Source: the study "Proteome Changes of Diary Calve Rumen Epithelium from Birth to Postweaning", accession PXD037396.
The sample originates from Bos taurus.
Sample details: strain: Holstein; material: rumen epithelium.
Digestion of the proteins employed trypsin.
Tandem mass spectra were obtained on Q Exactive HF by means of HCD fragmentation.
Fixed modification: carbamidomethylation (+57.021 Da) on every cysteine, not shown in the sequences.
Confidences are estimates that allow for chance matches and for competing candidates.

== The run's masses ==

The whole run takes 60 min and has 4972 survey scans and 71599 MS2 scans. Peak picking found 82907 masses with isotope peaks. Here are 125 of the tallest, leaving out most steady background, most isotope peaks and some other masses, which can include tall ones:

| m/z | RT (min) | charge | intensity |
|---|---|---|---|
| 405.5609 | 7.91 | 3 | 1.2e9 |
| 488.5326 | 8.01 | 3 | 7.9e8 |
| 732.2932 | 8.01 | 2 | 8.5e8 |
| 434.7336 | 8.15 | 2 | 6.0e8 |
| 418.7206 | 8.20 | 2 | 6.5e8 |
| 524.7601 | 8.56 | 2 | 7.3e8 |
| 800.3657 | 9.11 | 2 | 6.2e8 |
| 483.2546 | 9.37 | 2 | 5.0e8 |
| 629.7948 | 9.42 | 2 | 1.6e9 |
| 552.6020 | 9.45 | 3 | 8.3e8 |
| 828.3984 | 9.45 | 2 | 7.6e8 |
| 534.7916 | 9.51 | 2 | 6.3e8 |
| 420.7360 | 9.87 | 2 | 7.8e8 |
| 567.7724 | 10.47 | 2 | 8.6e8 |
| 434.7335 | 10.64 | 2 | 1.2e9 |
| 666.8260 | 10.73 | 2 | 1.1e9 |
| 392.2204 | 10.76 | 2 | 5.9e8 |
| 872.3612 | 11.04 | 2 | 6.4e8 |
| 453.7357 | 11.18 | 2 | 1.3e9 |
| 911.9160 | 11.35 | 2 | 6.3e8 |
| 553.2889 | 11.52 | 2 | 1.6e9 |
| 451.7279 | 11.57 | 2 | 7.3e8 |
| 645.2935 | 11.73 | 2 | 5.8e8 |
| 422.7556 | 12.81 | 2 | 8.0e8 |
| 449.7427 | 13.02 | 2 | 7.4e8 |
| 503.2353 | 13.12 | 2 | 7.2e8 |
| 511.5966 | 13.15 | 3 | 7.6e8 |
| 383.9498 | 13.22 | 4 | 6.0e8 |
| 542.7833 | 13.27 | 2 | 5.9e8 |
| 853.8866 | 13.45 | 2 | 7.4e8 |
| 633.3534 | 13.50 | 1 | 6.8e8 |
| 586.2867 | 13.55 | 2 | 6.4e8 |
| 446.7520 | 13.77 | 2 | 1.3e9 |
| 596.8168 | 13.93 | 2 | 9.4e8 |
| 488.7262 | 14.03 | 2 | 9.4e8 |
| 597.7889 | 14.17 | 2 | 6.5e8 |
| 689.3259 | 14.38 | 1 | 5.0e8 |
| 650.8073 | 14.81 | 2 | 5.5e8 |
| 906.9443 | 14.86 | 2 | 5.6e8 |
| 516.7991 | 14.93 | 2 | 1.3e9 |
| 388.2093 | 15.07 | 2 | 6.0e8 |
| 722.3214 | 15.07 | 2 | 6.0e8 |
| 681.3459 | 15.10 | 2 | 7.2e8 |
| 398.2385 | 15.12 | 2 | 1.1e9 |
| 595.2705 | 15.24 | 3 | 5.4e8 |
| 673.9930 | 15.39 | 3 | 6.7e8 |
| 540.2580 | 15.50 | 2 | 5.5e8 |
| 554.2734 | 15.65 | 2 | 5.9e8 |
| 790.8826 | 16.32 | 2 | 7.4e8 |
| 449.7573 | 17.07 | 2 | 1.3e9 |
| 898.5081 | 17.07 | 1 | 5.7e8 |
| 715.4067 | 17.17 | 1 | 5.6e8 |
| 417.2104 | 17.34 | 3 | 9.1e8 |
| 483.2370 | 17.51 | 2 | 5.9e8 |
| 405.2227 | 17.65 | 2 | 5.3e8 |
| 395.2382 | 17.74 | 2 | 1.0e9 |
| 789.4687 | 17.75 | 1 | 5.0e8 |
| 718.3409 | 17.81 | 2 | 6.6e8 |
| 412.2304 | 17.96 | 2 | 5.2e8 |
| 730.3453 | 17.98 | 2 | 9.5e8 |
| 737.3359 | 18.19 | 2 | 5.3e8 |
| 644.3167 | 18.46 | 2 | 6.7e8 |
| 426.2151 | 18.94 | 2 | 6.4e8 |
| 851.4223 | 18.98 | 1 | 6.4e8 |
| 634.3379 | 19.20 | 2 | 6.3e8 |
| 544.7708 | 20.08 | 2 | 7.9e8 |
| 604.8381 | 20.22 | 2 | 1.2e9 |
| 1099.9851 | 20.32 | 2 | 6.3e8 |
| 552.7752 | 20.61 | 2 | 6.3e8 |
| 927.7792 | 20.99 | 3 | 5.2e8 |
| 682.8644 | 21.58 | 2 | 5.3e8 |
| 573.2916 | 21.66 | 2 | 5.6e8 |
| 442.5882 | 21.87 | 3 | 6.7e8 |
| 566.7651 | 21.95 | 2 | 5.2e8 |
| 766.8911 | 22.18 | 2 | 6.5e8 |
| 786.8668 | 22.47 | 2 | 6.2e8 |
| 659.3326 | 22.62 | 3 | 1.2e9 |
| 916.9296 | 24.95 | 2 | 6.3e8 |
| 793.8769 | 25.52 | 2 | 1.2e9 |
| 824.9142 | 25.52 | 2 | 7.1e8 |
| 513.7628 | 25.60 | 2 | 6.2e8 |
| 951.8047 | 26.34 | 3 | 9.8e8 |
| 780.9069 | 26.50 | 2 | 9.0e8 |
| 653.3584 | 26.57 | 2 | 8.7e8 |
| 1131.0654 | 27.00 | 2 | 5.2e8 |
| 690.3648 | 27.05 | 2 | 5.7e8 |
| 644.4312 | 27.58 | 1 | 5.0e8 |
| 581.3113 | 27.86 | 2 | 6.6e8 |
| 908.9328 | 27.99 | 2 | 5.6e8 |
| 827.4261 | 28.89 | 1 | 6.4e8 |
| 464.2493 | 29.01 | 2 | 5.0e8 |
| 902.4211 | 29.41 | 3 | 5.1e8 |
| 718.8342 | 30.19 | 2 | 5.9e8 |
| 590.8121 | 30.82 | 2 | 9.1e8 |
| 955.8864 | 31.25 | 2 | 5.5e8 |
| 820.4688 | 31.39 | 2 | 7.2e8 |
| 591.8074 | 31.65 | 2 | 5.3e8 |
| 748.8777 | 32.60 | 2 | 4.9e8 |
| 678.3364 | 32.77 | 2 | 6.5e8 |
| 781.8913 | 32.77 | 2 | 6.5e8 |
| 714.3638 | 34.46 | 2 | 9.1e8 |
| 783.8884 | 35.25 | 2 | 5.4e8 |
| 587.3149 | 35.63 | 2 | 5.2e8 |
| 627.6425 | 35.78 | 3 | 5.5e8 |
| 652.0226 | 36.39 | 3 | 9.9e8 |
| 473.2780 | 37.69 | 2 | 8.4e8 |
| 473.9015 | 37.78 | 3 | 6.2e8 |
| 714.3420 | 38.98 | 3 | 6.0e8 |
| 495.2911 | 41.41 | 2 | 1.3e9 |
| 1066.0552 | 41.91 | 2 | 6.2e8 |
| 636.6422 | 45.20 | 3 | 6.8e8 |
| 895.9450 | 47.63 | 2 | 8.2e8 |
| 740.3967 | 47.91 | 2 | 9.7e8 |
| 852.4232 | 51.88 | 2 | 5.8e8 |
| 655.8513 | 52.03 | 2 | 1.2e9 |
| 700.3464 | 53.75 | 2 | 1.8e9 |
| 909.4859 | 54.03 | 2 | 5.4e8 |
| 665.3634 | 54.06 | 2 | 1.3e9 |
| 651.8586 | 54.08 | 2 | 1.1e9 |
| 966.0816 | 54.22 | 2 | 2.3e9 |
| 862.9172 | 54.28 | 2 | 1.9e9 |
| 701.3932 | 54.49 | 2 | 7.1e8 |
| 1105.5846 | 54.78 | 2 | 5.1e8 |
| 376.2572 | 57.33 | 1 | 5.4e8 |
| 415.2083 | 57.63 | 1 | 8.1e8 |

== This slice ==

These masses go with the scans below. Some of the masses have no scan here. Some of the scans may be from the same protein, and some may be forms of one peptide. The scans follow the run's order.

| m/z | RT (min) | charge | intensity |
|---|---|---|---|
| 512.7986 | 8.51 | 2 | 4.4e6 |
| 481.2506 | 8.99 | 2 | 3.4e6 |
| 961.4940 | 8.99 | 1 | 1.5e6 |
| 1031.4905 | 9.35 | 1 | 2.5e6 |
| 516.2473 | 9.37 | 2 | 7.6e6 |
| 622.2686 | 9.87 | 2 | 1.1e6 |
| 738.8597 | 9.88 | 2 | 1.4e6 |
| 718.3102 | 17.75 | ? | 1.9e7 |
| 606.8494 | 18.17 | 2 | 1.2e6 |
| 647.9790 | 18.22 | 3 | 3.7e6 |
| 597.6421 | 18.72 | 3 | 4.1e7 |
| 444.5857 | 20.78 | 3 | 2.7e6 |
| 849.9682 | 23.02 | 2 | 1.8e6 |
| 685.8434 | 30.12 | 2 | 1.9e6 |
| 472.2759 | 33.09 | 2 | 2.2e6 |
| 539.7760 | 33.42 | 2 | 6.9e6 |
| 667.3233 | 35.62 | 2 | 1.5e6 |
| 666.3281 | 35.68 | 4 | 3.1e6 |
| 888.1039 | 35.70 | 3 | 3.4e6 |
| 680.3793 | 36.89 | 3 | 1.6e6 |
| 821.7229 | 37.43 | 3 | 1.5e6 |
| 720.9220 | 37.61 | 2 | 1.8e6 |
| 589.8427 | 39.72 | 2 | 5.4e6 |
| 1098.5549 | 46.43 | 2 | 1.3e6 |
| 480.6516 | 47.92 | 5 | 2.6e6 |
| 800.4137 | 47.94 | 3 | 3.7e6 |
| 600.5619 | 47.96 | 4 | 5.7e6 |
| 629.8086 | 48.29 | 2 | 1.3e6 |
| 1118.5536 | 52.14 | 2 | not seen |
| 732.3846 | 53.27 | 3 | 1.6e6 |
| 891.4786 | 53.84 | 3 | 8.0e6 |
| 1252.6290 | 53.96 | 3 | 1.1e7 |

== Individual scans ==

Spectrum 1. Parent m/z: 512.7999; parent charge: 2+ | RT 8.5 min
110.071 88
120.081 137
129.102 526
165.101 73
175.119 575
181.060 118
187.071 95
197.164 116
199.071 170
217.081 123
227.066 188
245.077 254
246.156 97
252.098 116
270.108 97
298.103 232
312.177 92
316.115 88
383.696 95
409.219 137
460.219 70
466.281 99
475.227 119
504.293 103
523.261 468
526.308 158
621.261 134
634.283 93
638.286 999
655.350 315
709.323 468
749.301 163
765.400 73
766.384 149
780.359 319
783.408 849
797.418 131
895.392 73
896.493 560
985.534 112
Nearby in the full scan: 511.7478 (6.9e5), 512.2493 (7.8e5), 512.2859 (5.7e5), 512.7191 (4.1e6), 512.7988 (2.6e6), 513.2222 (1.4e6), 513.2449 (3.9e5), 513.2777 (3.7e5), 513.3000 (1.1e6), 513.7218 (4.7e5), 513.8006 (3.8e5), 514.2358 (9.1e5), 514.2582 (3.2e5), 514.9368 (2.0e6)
Rank 1: KLQETLHR
Confidence in the match: 0.99
From: Plectin (PLEC, A0A3Q1NIP5)
Interpreted peaks:
mz,ion
175.119,y1 +R
312.177,y2 +H
526.308,y4 +TL
655.350,y5 +E
783.408,y6 +Q
896.493,y7 +L
765.400,y6-H2O
766.384,y6-NH3
383.696,y6-NH3++
110.071,imm(H)

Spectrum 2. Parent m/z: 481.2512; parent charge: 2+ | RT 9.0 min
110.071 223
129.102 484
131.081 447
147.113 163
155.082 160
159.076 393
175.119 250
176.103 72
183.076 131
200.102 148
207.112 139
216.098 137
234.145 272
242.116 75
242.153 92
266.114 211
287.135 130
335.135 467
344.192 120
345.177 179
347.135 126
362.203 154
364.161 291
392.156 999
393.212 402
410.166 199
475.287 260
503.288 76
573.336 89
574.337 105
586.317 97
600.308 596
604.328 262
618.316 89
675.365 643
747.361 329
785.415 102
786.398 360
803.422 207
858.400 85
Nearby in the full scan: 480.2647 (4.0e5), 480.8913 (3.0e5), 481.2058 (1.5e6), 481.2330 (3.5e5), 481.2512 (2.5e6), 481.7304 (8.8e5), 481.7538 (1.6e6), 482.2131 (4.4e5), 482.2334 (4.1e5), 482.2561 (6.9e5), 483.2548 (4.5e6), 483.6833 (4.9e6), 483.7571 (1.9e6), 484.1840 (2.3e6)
Rank 1: SAQAELQSK
Confidence in the match: 0.99
From: Plectin (PLEC, A0A3Q1NIP5)
Interpreted peaks:
mz,ion
147.113,y1 +K
234.145,y2 +S
362.203,y3 +Q
475.287,y4 +L
604.328,y5 +E
675.365,y6 +A
803.422,y7 +Q
159.076,b2 +SA
287.135,b3 +Q
129.102,y1-H2O
344.192,y3-H2O
345.177,y3-NH3
586.317,y5-H2O
785.415,y7-H2O
786.398,y7-NH3
393.212,y7-H2O++
131.081,a2
200.102,int AQ
216.098,int QS

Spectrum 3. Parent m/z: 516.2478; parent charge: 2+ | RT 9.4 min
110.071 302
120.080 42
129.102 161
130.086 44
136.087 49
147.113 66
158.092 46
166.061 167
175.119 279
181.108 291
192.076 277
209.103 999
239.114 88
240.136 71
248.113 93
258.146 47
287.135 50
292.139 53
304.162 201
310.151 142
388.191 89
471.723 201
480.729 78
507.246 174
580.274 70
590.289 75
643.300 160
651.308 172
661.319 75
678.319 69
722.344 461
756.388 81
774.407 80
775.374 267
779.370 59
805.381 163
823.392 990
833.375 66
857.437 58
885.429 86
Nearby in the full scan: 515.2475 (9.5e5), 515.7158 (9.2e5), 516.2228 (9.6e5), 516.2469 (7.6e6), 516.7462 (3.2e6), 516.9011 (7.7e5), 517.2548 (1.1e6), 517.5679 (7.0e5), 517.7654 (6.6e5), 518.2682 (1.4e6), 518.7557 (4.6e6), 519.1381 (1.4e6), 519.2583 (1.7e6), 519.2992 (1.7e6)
Rank 1: AHTAAFEER
Confidence in the match: 0.99
From: Plectin (PLEC, A0A3Q1NIP5)
Interpreted peaks:
mz,ion
175.119,y1 +R
304.162,y2 +E
580.274,y4 +FE
651.308,y5 +A
722.344,y6 +A
823.392,y7 +T
480.729,y8++ +H
209.103,b2 +AH
310.151,b3 +T
158.092,y1-NH3
287.135,y2-NH3
805.381,y7-H2O
471.723,y8-H2O++
292.139,b3-H2O
181.108,a2
507.246,precursor-H2O++
239.114,int HT
110.071,imm(H)
120.080,imm(F)

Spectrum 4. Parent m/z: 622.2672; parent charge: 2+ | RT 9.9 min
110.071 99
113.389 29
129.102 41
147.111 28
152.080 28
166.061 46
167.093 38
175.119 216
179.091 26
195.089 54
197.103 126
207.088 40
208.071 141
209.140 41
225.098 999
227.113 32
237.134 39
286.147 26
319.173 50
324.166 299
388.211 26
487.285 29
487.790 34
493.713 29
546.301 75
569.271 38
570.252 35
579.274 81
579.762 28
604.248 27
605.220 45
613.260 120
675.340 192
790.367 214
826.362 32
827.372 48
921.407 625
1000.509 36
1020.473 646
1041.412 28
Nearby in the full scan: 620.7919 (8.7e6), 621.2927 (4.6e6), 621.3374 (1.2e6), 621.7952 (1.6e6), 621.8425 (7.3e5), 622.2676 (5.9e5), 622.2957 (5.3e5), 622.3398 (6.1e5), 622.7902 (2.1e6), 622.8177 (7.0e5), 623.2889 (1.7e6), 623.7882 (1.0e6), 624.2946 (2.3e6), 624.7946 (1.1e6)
Rank 1: no peptide assigned

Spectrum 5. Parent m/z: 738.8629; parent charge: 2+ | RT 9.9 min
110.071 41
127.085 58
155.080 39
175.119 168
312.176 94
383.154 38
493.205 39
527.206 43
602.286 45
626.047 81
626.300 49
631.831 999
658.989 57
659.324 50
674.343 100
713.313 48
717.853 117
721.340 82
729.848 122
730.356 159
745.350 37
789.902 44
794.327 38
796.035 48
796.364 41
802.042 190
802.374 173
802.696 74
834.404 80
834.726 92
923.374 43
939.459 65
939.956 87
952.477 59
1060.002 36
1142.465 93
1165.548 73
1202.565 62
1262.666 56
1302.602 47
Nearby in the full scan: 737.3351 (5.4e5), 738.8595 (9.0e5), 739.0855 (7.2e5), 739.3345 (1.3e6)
Rank 1: ERLEHLEEEHR
Confidence in the match: 0.90
From: Plectin (PLEC, A0A3Q1NIP5)
Interpreted peaks:
mz,ion
175.119,y1 +R
312.176,y2 +H
674.343,y10++
1165.548,b9
1302.602,b10 +H
729.848,precursor-H2O++
730.356,precursor-NH3++
110.071,imm(H)

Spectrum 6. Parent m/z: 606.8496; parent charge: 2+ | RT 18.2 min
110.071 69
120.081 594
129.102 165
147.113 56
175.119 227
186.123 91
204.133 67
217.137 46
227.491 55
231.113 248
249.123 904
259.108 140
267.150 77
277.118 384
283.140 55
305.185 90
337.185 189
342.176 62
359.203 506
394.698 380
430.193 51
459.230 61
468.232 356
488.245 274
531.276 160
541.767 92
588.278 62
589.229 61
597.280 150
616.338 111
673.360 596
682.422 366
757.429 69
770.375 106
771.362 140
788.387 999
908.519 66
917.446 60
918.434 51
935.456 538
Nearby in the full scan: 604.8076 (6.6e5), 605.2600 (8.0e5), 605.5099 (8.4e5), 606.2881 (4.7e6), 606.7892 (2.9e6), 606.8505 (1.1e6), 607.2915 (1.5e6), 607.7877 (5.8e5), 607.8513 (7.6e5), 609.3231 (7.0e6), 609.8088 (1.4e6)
Rank 1: RVVIVDPETGK
Confidence in the match: 0.90
From: Plectin (PLEC, A0A3Q1NIP5)
Interpreted peaks:
mz,ion
147.113,y1 +K
204.133,y2 +G
305.185,y3 +T
531.276,y5 +PE
682.422,b6
908.519,b8 +PE
129.102,y1-H2O
186.123,y2-H2O

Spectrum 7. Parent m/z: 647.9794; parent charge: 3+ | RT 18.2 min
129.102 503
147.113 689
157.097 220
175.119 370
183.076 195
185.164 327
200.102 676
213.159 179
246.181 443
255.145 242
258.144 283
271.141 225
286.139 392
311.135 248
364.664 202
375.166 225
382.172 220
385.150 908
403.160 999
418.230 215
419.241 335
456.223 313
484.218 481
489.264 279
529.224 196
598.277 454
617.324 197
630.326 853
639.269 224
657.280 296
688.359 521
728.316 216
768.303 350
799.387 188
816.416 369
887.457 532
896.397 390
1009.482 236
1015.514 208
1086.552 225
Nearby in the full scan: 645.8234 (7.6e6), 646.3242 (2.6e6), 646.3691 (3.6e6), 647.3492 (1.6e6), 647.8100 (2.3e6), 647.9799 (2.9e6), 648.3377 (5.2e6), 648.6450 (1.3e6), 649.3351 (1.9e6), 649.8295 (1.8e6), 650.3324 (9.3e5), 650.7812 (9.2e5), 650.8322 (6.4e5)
Rank 1: QAAEEQAQAQAQAQAAAEK
Confidence in the match: 0.99
From: Plectin (PLEC, A0A3Q1NIP5)
Interpreted peaks:
mz,ion
147.113,y1 +K
418.230,y4 +AAE
489.264,y5 +A
617.324,y6 +Q
688.359,y7 +A
816.416,y8 +Q
887.457,y9 +A
1015.514,y10 +Q
1086.552,y11 +A
200.102,b2 +QA
271.141,b3 +A
529.224,b5 +EE
657.280,b6 +Q
728.316,b7 +A
129.102,y1-H2O
258.144,y2-H2O
799.387,y8-NH3
183.076,b2-NH3
382.172,b4-H2O
639.269,b6-H2O
Looks chimeric with: VGELKDDDFEK/2 at m/z 647.81, with b2 157.097, b3 286.139, y6 768.303, y7 896.397, y8 1009.482

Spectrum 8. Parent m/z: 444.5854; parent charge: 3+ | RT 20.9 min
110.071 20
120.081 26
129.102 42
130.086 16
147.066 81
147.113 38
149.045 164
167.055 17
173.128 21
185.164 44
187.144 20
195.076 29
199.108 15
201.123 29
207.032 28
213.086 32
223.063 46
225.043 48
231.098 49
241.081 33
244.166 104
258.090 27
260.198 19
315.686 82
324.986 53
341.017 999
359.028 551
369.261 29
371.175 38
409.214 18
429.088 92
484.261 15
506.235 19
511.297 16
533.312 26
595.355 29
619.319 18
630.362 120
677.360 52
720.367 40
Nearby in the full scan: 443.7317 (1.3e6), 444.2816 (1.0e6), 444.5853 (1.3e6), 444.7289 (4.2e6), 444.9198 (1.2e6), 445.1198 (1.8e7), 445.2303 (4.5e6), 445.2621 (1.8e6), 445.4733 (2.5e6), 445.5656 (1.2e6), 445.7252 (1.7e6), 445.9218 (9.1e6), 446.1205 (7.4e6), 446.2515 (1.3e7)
Rank 1: LRVPEPEGLGHK
Confidence in the match: 0.90
From: Plectin (PLEC, A0A3Q1NIP5)
Interpreted peaks:
mz,ion
147.113,y1 +K
511.297,y5
369.261,b3 +LRV
595.355,b5 +PE
129.102,y1-H2O
130.086,y1-NH3
720.367,y7-NH3
110.071,imm(H)

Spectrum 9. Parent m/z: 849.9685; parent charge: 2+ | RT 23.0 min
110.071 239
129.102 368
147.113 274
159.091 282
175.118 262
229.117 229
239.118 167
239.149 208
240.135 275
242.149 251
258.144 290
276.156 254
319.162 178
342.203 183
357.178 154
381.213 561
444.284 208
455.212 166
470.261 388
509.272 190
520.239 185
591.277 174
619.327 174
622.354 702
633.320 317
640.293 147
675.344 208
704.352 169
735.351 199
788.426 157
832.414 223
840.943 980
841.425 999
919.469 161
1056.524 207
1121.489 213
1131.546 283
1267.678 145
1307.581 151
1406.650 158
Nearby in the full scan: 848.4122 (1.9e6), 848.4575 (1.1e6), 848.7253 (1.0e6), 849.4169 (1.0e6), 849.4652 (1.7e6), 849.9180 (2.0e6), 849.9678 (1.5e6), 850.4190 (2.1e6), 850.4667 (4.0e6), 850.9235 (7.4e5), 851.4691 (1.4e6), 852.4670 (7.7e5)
Rank 1: RKQEELQLLEQQR via the M+1 peak
Confidence in the match: 0.35
Not ruled out: KLGEDLLLLEDQNAK, probability 0.10
Another sequence also explains some of the peaks.
From: Plectin (PLEC, A0A3Q1NIP5), if the peptide is right
Interpreted peaks (best match):
mz,ion
175.118,y1 +R
1267.678,b10
840.943,precursor-NH3++

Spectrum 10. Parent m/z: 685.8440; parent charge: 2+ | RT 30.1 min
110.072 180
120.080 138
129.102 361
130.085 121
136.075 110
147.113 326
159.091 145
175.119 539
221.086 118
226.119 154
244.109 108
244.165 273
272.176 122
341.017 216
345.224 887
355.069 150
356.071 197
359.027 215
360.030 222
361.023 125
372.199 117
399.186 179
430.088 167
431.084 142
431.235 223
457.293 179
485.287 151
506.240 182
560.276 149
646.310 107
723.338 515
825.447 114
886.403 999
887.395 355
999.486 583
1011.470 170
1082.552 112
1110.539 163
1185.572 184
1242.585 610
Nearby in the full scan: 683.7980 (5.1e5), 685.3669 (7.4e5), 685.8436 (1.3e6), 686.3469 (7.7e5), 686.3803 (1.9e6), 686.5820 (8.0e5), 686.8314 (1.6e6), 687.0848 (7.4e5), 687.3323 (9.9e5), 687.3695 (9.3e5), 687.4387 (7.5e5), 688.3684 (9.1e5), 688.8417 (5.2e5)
Rank 1: KGWLYYEAGQR
Confidence in the match: 0.99
From: Plectin (PLEC, A0A3Q1NIP5)
Interpreted peaks:
mz,ion
175.119,y1 +R
431.235,y4 +AGQ
560.276,y5 +E
723.338,y6 +Y
886.403,y7 +Y
999.486,y8 +L
1185.572,y9 +W
1242.585,y10 +G
372.199,b3 +KGW
485.287,b4 +L
457.293,a4
244.109,int GW
136.075,imm(Y)
159.091,imm(W)

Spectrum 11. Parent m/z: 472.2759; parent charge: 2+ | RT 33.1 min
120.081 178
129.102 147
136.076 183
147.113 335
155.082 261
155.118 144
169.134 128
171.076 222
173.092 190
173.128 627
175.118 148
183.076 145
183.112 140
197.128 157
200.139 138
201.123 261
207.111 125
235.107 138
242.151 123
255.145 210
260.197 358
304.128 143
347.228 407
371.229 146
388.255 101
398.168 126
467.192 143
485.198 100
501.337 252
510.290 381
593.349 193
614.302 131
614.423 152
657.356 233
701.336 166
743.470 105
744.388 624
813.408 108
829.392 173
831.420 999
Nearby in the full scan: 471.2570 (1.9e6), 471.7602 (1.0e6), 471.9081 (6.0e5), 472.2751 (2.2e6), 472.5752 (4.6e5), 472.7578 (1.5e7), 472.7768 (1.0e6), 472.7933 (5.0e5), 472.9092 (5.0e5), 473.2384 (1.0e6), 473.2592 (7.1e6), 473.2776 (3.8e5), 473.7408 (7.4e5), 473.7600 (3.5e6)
Rank 1: EAELLQLK
Confidence in the match: 0.99
From: Plectin (PLEC, A0A3Q1NIP5)
Interpreted peaks:
mz,ion
147.113,y1 +K
260.197,y2 +L
388.255,y3 +Q
501.337,y4 +L
614.423,y5 +L
743.470,y6 +E
129.102,y1-H2O
371.229,y3-NH3
183.076,b2-H2O
173.092,a2

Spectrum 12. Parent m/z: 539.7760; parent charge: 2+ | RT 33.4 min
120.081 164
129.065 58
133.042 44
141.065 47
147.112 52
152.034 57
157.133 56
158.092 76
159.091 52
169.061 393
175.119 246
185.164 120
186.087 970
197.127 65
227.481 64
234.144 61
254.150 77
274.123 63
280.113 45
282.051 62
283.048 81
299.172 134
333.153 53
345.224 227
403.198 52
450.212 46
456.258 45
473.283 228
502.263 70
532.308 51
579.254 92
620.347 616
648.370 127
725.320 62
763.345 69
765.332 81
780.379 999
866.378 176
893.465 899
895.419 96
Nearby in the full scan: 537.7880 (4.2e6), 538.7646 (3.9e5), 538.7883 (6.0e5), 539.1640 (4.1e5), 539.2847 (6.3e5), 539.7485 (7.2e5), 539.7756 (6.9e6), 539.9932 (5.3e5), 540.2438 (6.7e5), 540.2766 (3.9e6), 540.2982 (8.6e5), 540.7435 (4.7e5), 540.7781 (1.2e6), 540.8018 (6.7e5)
Rank 1: GQLCFQGLR
Confidence in the match: 0.99
From: Plectin (PLEC, A0A3Q1NIP5)
Interpreted peaks:
mz,ion
175.119,y1 +R
345.224,y3 +GL
473.283,y4 +Q
620.347,y5 +F
780.379,y6 +C
893.465,y7 +L
186.087,b2 +GQ
299.172,b3 +L
456.258,y4-NH3
169.061,b2-NH3
158.092,a2
274.123,int LC
333.153,int FQG
120.081,imm(F)
133.042,imm(C(cam))
Looks chimeric with: VLTWESGMR/2 at m/z 539.77, with y4 450.212, y5 579.254, y6 765.332, y7 866.378

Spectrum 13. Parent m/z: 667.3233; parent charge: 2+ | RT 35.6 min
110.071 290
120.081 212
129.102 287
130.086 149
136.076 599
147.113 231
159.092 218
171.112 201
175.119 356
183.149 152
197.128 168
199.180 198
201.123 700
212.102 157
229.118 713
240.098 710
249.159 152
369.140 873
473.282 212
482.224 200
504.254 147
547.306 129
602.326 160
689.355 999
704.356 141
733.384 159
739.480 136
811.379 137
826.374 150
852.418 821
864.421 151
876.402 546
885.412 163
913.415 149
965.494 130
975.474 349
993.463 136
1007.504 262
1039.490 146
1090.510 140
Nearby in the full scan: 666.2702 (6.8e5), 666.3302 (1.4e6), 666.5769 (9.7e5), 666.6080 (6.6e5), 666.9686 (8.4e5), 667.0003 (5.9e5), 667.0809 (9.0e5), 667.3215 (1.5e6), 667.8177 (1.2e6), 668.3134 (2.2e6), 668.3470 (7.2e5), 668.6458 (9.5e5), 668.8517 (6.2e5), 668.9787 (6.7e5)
Rank 1: [-17.0265]-QQELYSEVQAR
Confidence in the match: 0.99
From: Plectin (PLEC, A0A3Q1NIP5)
Interpreted peaks:
mz,ion
175.119,y1 +R
473.282,y4 +VQA
602.326,y5 +E
689.355,y6 +S
852.418,y7 +Y
240.098,b2 +[-17.0265]-QQ
369.140,b3 +E
482.224,b4 +L
212.102,a2
201.123,int EV-CO
229.118,int EV
136.076,imm(Y)

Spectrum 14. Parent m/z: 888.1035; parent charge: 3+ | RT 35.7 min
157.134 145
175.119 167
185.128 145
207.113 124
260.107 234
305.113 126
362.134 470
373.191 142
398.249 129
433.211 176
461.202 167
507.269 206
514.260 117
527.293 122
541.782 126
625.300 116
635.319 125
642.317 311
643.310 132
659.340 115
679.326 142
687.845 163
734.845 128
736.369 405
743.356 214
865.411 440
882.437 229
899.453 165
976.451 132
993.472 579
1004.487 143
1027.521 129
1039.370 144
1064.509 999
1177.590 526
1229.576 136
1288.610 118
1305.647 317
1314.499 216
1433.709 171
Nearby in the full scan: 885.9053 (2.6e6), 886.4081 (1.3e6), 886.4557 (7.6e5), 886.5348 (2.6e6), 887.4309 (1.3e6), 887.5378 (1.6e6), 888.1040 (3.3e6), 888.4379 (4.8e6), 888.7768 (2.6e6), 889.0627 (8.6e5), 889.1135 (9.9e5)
Rank 1: RLQEDKEQMAQQLAQETQGFQR
Confidence in the match: 0.99
From: Plectin (PLEC, A0A3Q1NIP5)
Interpreted peaks:
mz,ion
175.119,y1 +R
507.269,y4 +GFQ
635.319,y5 +Q
736.369,y6 +T
865.411,y7 +E
433.211,y7++
993.472,y8 +Q
1064.509,y9 +A
1177.590,y10 +L
1305.647,y11 +Q
1433.709,y12 +Q
398.249,b3 +RLQ
527.293,b4 +E
642.317,b5 +D
899.453,b7 +KE
1027.521,b8 +Q
514.260,b8++
1229.576,b10 +MA
679.326,b11++ +Q
743.356,b12++ +Q
976.451,y8-NH3
1288.610,y11-NH3
734.845,b12-NH3++
157.134,int LA-CO
185.128,int LA
260.107,int QM

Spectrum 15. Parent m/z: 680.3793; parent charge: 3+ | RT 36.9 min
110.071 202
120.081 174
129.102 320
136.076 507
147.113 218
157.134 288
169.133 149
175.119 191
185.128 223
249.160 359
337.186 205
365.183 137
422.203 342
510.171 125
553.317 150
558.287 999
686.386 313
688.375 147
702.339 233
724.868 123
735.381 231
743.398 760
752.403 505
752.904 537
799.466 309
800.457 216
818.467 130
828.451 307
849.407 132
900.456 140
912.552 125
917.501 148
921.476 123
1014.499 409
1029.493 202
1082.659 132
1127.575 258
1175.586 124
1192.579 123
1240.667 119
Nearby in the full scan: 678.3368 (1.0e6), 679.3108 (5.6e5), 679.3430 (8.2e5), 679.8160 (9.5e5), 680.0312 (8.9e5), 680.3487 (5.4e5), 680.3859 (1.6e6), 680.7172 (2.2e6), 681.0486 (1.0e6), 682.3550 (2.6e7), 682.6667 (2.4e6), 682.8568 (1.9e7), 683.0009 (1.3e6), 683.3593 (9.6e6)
Rank 1: YLQGHSSIAGLLLKPANEK
Confidence in the match: 0.90
From: Plectin (PLEC, A0A3Q1NIP5)
Interpreted peaks:
mz,ion
147.113,y1 +K
558.287,y5
686.386,y6 +K
799.466,y7 +L
912.552,y8 +L
1082.659,y10 +GL
1014.499,b10
1127.575,b11 +L
1240.667,b12 +L
129.102,y1-H2O
249.160,a2
110.071,imm(H)
136.076,imm(Y)

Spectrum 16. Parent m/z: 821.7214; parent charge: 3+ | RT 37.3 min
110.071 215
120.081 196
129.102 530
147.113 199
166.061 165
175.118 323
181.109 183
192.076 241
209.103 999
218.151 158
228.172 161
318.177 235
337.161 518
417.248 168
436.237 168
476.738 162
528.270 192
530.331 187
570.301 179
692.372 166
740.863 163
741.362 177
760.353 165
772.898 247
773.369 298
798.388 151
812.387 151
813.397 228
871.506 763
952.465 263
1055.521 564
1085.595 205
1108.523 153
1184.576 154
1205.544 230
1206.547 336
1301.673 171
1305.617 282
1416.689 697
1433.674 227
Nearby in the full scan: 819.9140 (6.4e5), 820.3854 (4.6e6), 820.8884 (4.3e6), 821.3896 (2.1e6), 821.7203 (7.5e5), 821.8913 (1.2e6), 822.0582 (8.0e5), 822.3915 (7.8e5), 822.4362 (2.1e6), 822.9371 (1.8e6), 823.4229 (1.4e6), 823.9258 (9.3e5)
Rank 1: ALPNGQDATDGPAAEPEHAFEGLR
Confidence in the match: 0.90
From: Plectin (PLEC, A0A3Q1NIP5)
Interpreted peaks:
mz,ion
175.118,y1 +R
692.372,y6
1055.521,y9 +PEH
528.270,y9++
1184.576,y10 +E
740.863,y14++
798.388,y15++ +D
760.353,y22+++
110.071,imm(H)
120.081,imm(F)
741.362,y14++ 13C
Looks chimeric with: VKDTDDVPMILVGNK/2 at m/z 822.44, with y1 147.113, b2 228.172, y3 318.177, y4 417.248, y5 530.331, b7 773.369, y8 871.506, y12 1301.673

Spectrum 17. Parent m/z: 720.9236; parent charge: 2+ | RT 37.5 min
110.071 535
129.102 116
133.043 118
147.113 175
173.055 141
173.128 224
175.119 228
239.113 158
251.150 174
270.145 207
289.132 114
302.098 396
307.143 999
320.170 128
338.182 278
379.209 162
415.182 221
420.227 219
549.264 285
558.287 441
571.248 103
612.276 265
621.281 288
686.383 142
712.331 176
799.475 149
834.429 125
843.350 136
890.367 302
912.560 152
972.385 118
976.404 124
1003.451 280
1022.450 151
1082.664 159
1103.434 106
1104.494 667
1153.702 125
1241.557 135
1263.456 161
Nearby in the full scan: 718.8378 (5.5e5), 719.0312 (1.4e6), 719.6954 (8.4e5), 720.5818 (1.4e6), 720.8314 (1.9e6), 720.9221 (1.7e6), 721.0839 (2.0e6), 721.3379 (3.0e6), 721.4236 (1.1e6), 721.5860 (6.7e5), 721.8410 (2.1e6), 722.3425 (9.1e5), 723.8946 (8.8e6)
Relative to scan 15, this peptide measures about 598.28 Da lighter. The peaks in common include scan 15's y1, y5, y6, y7, y8 and y10.
Rank 1: SSIAGLLLKPANEK
Confidence in the match: 0.99
From: Plectin (PLEC, A0A3Q1NIP5)
Interpreted peaks:
mz,ion
147.113,y1 +K
558.287,y5
686.383,y6 +K
799.475,y7 +L
912.560,y8 +L
1082.664,y10 +GL
1153.702,y11 +A
129.102,y1-H2O
270.145,b3-H2O

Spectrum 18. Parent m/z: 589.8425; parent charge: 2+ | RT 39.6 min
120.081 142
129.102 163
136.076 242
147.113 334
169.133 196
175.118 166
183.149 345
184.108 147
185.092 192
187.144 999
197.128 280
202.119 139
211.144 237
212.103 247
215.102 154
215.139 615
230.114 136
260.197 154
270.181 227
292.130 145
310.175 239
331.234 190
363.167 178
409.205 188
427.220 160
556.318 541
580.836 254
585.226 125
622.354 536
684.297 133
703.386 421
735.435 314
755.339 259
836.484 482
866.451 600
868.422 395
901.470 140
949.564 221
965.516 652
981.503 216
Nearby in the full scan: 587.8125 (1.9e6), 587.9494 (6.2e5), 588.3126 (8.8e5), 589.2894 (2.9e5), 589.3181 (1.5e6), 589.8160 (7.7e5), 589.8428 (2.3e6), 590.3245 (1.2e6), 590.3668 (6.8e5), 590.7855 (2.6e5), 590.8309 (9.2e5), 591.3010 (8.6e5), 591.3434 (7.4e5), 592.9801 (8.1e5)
Rank 1: QTLTIYQALK
Confidence in the match: 0.99
From: Plectin (PLEC, A0A3Q1NIP5)
Interpreted peaks:
mz,ion
147.113,y1 +K
260.197,y2 +L
331.234,y3 +A
622.354,y5 +YQ
735.435,y6 +I
836.484,y7 +T
949.564,y8 +L
230.114,b2 +QT
129.102,y1-H2O
212.103,b2-H2O
427.220,b4-NH3
901.470,b8-H2O
202.119,a2
580.836,precursor-H2O++
363.167,int YQA
136.076,imm(Y)
Looks chimeric with: VPLLAVCDYK/2 at m/z 589.32, with b2 197.128, y2 310.175, y5 684.297, y6 755.339, y7 868.422, y8 981.503

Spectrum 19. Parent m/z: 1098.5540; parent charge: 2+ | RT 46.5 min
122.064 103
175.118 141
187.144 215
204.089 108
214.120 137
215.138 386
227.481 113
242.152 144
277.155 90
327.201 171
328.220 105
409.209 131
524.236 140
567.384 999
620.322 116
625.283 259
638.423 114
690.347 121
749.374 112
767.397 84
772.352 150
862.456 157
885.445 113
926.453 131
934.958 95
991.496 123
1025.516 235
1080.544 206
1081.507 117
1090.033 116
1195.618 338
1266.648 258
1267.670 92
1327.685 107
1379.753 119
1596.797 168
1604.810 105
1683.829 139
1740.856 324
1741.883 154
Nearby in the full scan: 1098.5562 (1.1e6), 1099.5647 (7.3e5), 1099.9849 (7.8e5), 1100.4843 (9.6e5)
Rank 1: TLLQGSGCLAGIYLEESKEK
Confidence in the match: 0.90
From: Plectin (PLEC, A0A3Q1NIP5)
Interpreted peaks:
mz,ion
620.322,y5
749.374,y6 +E
862.456,y7 +L
1025.516,y8 +Y
1195.618,y10 +GI
1266.648,y11 +A
1379.753,y12 +L
1596.797,y14 +GC
1683.829,y15 +S
1740.856,y16 +G
934.958,y17++ +Q
991.496,y18++ +L
215.138,b2 +TL
328.220,b3 +L
926.453,y17-NH3++
187.144,a2
1090.033,precursor-NH3++
242.152,int LQ
277.155,int IY

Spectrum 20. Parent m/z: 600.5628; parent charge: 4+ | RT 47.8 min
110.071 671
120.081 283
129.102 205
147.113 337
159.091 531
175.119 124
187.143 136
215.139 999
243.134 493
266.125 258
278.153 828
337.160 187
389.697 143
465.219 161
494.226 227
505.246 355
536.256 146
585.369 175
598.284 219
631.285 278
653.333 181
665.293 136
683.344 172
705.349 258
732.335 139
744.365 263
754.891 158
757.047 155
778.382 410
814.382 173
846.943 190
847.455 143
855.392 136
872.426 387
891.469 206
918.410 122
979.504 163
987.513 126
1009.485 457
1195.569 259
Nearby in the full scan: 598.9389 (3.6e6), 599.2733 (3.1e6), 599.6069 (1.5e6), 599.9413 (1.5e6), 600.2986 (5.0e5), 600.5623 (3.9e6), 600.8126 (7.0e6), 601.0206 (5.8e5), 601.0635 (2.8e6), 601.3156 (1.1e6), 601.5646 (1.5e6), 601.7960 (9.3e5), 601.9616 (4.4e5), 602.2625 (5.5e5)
Rank 1: LEAQHQALVTLWHQLHTDMK
Confidence in the match: 0.99
From: Plectin (PLEC, A0A3Q1NIP5)
Interpreted peaks:
mz,ion
147.113,y1 +K
278.153,y2 +M
494.226,y4 +TD
631.285,y5 +H
744.365,y6 +L
872.426,y7 +Q
1009.485,y8 +H
505.246,y8++
1195.569,y9 +W
598.284,y9++
705.349,y11++ +TL
754.891,y12++ +V
846.943,y14++ +AL
979.504,y16++ +HQ
653.333,y16+++
243.134,b2 +LE
778.382,b7
389.697,b7++
891.469,b8 +L
129.102,y1-H2O
855.392,y7-NH3
215.139,a2
266.125,int QH
337.160,int AQH
465.219,int AQHQ
110.071,imm(H)
159.091,imm(W)

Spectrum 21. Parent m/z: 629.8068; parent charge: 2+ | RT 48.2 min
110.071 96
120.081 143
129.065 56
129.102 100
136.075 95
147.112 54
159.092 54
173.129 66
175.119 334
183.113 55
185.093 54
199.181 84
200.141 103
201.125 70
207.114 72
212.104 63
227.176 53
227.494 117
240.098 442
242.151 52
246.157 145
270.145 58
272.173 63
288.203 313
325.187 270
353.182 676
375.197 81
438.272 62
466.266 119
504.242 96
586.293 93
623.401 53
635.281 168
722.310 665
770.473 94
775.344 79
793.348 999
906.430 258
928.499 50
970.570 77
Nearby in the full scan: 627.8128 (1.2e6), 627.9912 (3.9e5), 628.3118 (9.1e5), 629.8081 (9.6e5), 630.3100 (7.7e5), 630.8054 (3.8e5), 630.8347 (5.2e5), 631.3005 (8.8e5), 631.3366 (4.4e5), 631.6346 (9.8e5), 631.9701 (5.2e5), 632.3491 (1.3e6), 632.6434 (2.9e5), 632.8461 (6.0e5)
Rank 1: [-17.0265]-QQLLASMEEAR
Confidence in the match: 0.99
From: Plectin (PLEC, A0A3Q1NIP5)
Interpreted peaks:
mz,ion
175.119,y1 +R
246.157,y2 +A
375.197,y3 +E
504.242,y4 +E
635.281,y5 +M
722.310,y6 +S
793.348,y7 +A
906.430,y8 +L
240.098,b2 +[-17.0265]-QQ
353.182,b3 +L
466.266,b4 +L
775.344,y7-H2O
212.104,a2
325.187,a3
438.272,a4
199.181,int LL-CO
227.176,int LL
242.151,int QL

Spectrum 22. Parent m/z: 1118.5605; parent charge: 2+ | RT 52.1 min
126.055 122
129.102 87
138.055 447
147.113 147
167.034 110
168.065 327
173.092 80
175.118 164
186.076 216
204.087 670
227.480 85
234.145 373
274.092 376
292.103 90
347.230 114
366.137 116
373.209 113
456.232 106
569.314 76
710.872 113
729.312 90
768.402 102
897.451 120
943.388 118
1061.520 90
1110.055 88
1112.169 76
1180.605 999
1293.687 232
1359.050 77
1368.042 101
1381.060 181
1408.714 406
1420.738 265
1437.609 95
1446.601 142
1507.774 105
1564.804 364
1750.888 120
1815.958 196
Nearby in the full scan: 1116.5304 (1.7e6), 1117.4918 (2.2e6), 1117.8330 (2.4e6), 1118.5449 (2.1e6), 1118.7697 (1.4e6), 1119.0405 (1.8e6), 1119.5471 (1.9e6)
Rank 1: LDGAEWGVDLPSVEAQLGSHR
Confidence in the match: 0.90
From: Plectin (PLEC, A0A3Q1NIP5)
Interpreted peaks:
mz,ion
175.118,y1 +R
456.232,y4 +GSH
569.314,y5 +L
768.402,y7 +AQ
897.451,y8 +E
1180.605,y11 +PSV
1293.687,y12 +L
1408.714,y13 +D
1507.774,y14 +V
1564.804,y15 +G
1750.888,y16 +W
729.312,b7

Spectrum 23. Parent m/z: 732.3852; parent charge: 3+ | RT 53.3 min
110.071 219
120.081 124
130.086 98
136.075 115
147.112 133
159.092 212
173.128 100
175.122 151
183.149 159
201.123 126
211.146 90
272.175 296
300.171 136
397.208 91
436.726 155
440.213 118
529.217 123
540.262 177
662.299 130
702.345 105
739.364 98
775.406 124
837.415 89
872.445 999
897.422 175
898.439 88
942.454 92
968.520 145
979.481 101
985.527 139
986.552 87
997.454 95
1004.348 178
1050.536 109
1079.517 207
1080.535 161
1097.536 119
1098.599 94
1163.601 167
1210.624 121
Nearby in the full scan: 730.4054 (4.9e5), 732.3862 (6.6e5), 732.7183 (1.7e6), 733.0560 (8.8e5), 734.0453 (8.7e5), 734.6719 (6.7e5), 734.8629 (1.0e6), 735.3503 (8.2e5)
Rank 1: CRPDPLTGLSLLPLSEEAAR
Confidence in the match: 0.90
From: Plectin (PLEC, A0A3Q1NIP5)
Interpreted peaks:
mz,ion
175.122,y1 +R
872.445,y8
436.726,y8++
985.527,y9 +L
1098.599,y10 +L
529.217,b4
897.422,b8
1097.536,b10 +LS
1210.624,b11 +L
440.213,b8-H2O++
1079.517,b10-H2O
540.262,b10-H2O++
173.128,int LS-CO
201.123,int LS

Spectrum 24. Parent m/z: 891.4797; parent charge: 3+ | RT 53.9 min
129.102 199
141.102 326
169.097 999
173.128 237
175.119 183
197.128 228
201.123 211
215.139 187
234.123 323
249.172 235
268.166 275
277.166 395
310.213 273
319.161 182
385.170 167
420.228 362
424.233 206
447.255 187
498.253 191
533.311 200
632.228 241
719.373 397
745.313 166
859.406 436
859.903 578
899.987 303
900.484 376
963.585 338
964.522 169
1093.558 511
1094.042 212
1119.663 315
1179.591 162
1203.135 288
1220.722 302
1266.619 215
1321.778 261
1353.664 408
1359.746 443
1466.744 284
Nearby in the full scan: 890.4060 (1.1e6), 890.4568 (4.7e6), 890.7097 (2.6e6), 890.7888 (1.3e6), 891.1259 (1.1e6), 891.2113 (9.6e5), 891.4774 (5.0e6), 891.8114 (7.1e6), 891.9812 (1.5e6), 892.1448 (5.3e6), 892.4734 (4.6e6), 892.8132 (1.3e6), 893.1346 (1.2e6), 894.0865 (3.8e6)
Rank 1: APVPASELLASGILSSSQFEQLKDGK
Confidence in the match: 0.90
From: Plectin (PLEC, A0A3Q1NIP5)
Interpreted peaks:
mz,ion
319.161,y3 +DGK
447.255,y4 +K
964.522,y8
1179.591,y10 +SQ
1266.619,y11 +S
1353.664,y12 +S
1466.744,y13 +L
1203.135,y23++
169.097,b2 +AP
268.166,b3 +V
129.102,y1-H2O
141.102,a2
385.170,int PASE
498.253,int PASEL

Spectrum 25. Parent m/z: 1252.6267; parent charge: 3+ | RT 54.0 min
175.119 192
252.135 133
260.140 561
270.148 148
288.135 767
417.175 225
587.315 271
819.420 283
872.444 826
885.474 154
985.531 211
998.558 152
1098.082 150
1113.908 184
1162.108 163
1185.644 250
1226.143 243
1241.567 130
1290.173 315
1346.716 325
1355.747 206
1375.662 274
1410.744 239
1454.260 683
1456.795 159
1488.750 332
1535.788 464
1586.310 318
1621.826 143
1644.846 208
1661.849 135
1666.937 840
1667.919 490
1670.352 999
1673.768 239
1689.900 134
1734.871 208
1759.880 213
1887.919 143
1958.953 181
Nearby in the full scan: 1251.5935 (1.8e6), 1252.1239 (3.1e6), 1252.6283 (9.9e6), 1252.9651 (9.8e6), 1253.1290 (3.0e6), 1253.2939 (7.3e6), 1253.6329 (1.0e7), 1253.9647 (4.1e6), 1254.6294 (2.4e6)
Relative to scan 23, the neutral mass is about 1560.72 Da heavier. Shared peaks include that scan's y1, y8 and y9.
Rank 1: TWEPATYSQLQQQCRPDPLTGLSLLPLSEEAAR
Confidence in the match: 0.99
From: Plectin (PLEC, A0A3Q1NIP5)
Interpreted peaks:
mz,ion
175.119,y1 +R
872.444,y8
985.531,y9 +L
1185.644,y11 +SL
1355.747,y13 +GL
1456.795,y14 +T
1666.937,y16 +PL
1098.082,y20++
1162.108,y21++ +Q
1226.143,y22++ +Q
1290.173,y23++ +Q
1346.716,y24++ +L
1410.744,y25++ +Q
1454.260,y26++ +S
1535.788,y27++ +Y
1586.310,y28++ +T
1621.826,y29++ +A
1670.352,y30++ +P
1113.908,y30+++
1734.871,y31++ +E
288.135,b2 +TW
417.175,b3 +E
1661.849,y30-NH3++
260.140,a2

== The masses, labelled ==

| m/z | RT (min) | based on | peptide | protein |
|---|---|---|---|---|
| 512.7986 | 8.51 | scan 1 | KLQETLHR | PLEC |
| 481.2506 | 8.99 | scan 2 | SAQAELQSK | PLEC |
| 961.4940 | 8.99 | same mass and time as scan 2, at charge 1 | SAQAELQSK | PLEC |
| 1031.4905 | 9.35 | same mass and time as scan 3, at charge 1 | AHTAAFEER | PLEC |
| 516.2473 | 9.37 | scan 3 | AHTAAFEER | PLEC |
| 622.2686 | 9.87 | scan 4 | unassigned | - |
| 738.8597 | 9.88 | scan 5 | ERLEHLEEEHR | PLEC |
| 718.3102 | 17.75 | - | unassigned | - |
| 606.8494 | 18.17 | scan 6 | RVVIVDPETGK | PLEC |
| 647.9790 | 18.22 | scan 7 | QAAEEQAQAQAQAQAAAEK | PLEC |
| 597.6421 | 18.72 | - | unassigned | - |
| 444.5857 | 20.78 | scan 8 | LRVPEPEGLGHK | PLEC |
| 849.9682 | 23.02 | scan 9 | RKQEELQLLEQQR via the M+1 peak (only a guess) | PLEC, if the peptide is right |
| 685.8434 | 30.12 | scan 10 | KGWLYYEAGQR | PLEC |
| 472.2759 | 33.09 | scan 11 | EAELLQLK | PLEC |
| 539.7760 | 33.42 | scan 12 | GQLCFQGLR | PLEC |
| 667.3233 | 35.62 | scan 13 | [-17.0265]-QQELYSEVQAR | PLEC |
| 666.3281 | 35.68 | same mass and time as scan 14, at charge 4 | RLQEDKEQMAQQLAQETQGFQR | PLEC |
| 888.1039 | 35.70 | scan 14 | RLQEDKEQMAQQLAQETQGFQR | PLEC |
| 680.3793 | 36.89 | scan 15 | YLQGHSSIAGLLLKPANEK | PLEC |
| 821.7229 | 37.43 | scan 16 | ALPNGQDATDGPAAEPEHAFEGLR | PLEC |
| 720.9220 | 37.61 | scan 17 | SSIAGLLLKPANEK | PLEC |
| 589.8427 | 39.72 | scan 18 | QTLTIYQALK | PLEC |
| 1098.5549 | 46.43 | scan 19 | TLLQGSGCLAGIYLEESKEK | PLEC |
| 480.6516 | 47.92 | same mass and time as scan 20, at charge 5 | LEAQHQALVTLWHQLHTDMK | PLEC |
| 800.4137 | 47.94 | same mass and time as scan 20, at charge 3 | LEAQHQALVTLWHQLHTDMK | PLEC |
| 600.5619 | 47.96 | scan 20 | LEAQHQALVTLWHQLHTDMK | PLEC |
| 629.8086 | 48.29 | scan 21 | [-17.0265]-QQLLASMEEAR | PLEC |
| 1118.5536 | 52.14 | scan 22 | LDGAEWGVDLPSVEAQLGSHR | PLEC |
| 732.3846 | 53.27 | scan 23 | CRPDPLTGLSLLPLSEEAAR | PLEC |
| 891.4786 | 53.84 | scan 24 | APVPASELLASGILSSSQFEQLKDGK | PLEC |
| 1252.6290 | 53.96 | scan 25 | TWEPATYSQLQQQCRPDPLTGLSLLPLSEEAAR | PLEC |

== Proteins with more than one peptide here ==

- Scans 1, 2, 3, 5, 6, 7, 8, 10, 11, 12, 13, 14, 15, 16, 17, 18, 19, 20, 21, 22, 23, 24 and 25: 23 peptides of Plectin (PLEC, A0A3Q1NIP5). These scans cover residues 6-17, 297-305, 523-543, 724-731, 856-875, 1586-1594, 2132-2150, 2358-2379, 2478-2485, 2559-2569, 2609-2619, 2638-2661, 2702-2720, 2981-2989, 3197-3229, 3232-3242, 3321-3346, 3360-3379, 3713-3722, 4151-4161 and 4387-4397 of its 4558 residues. Scan 9 may belong here too.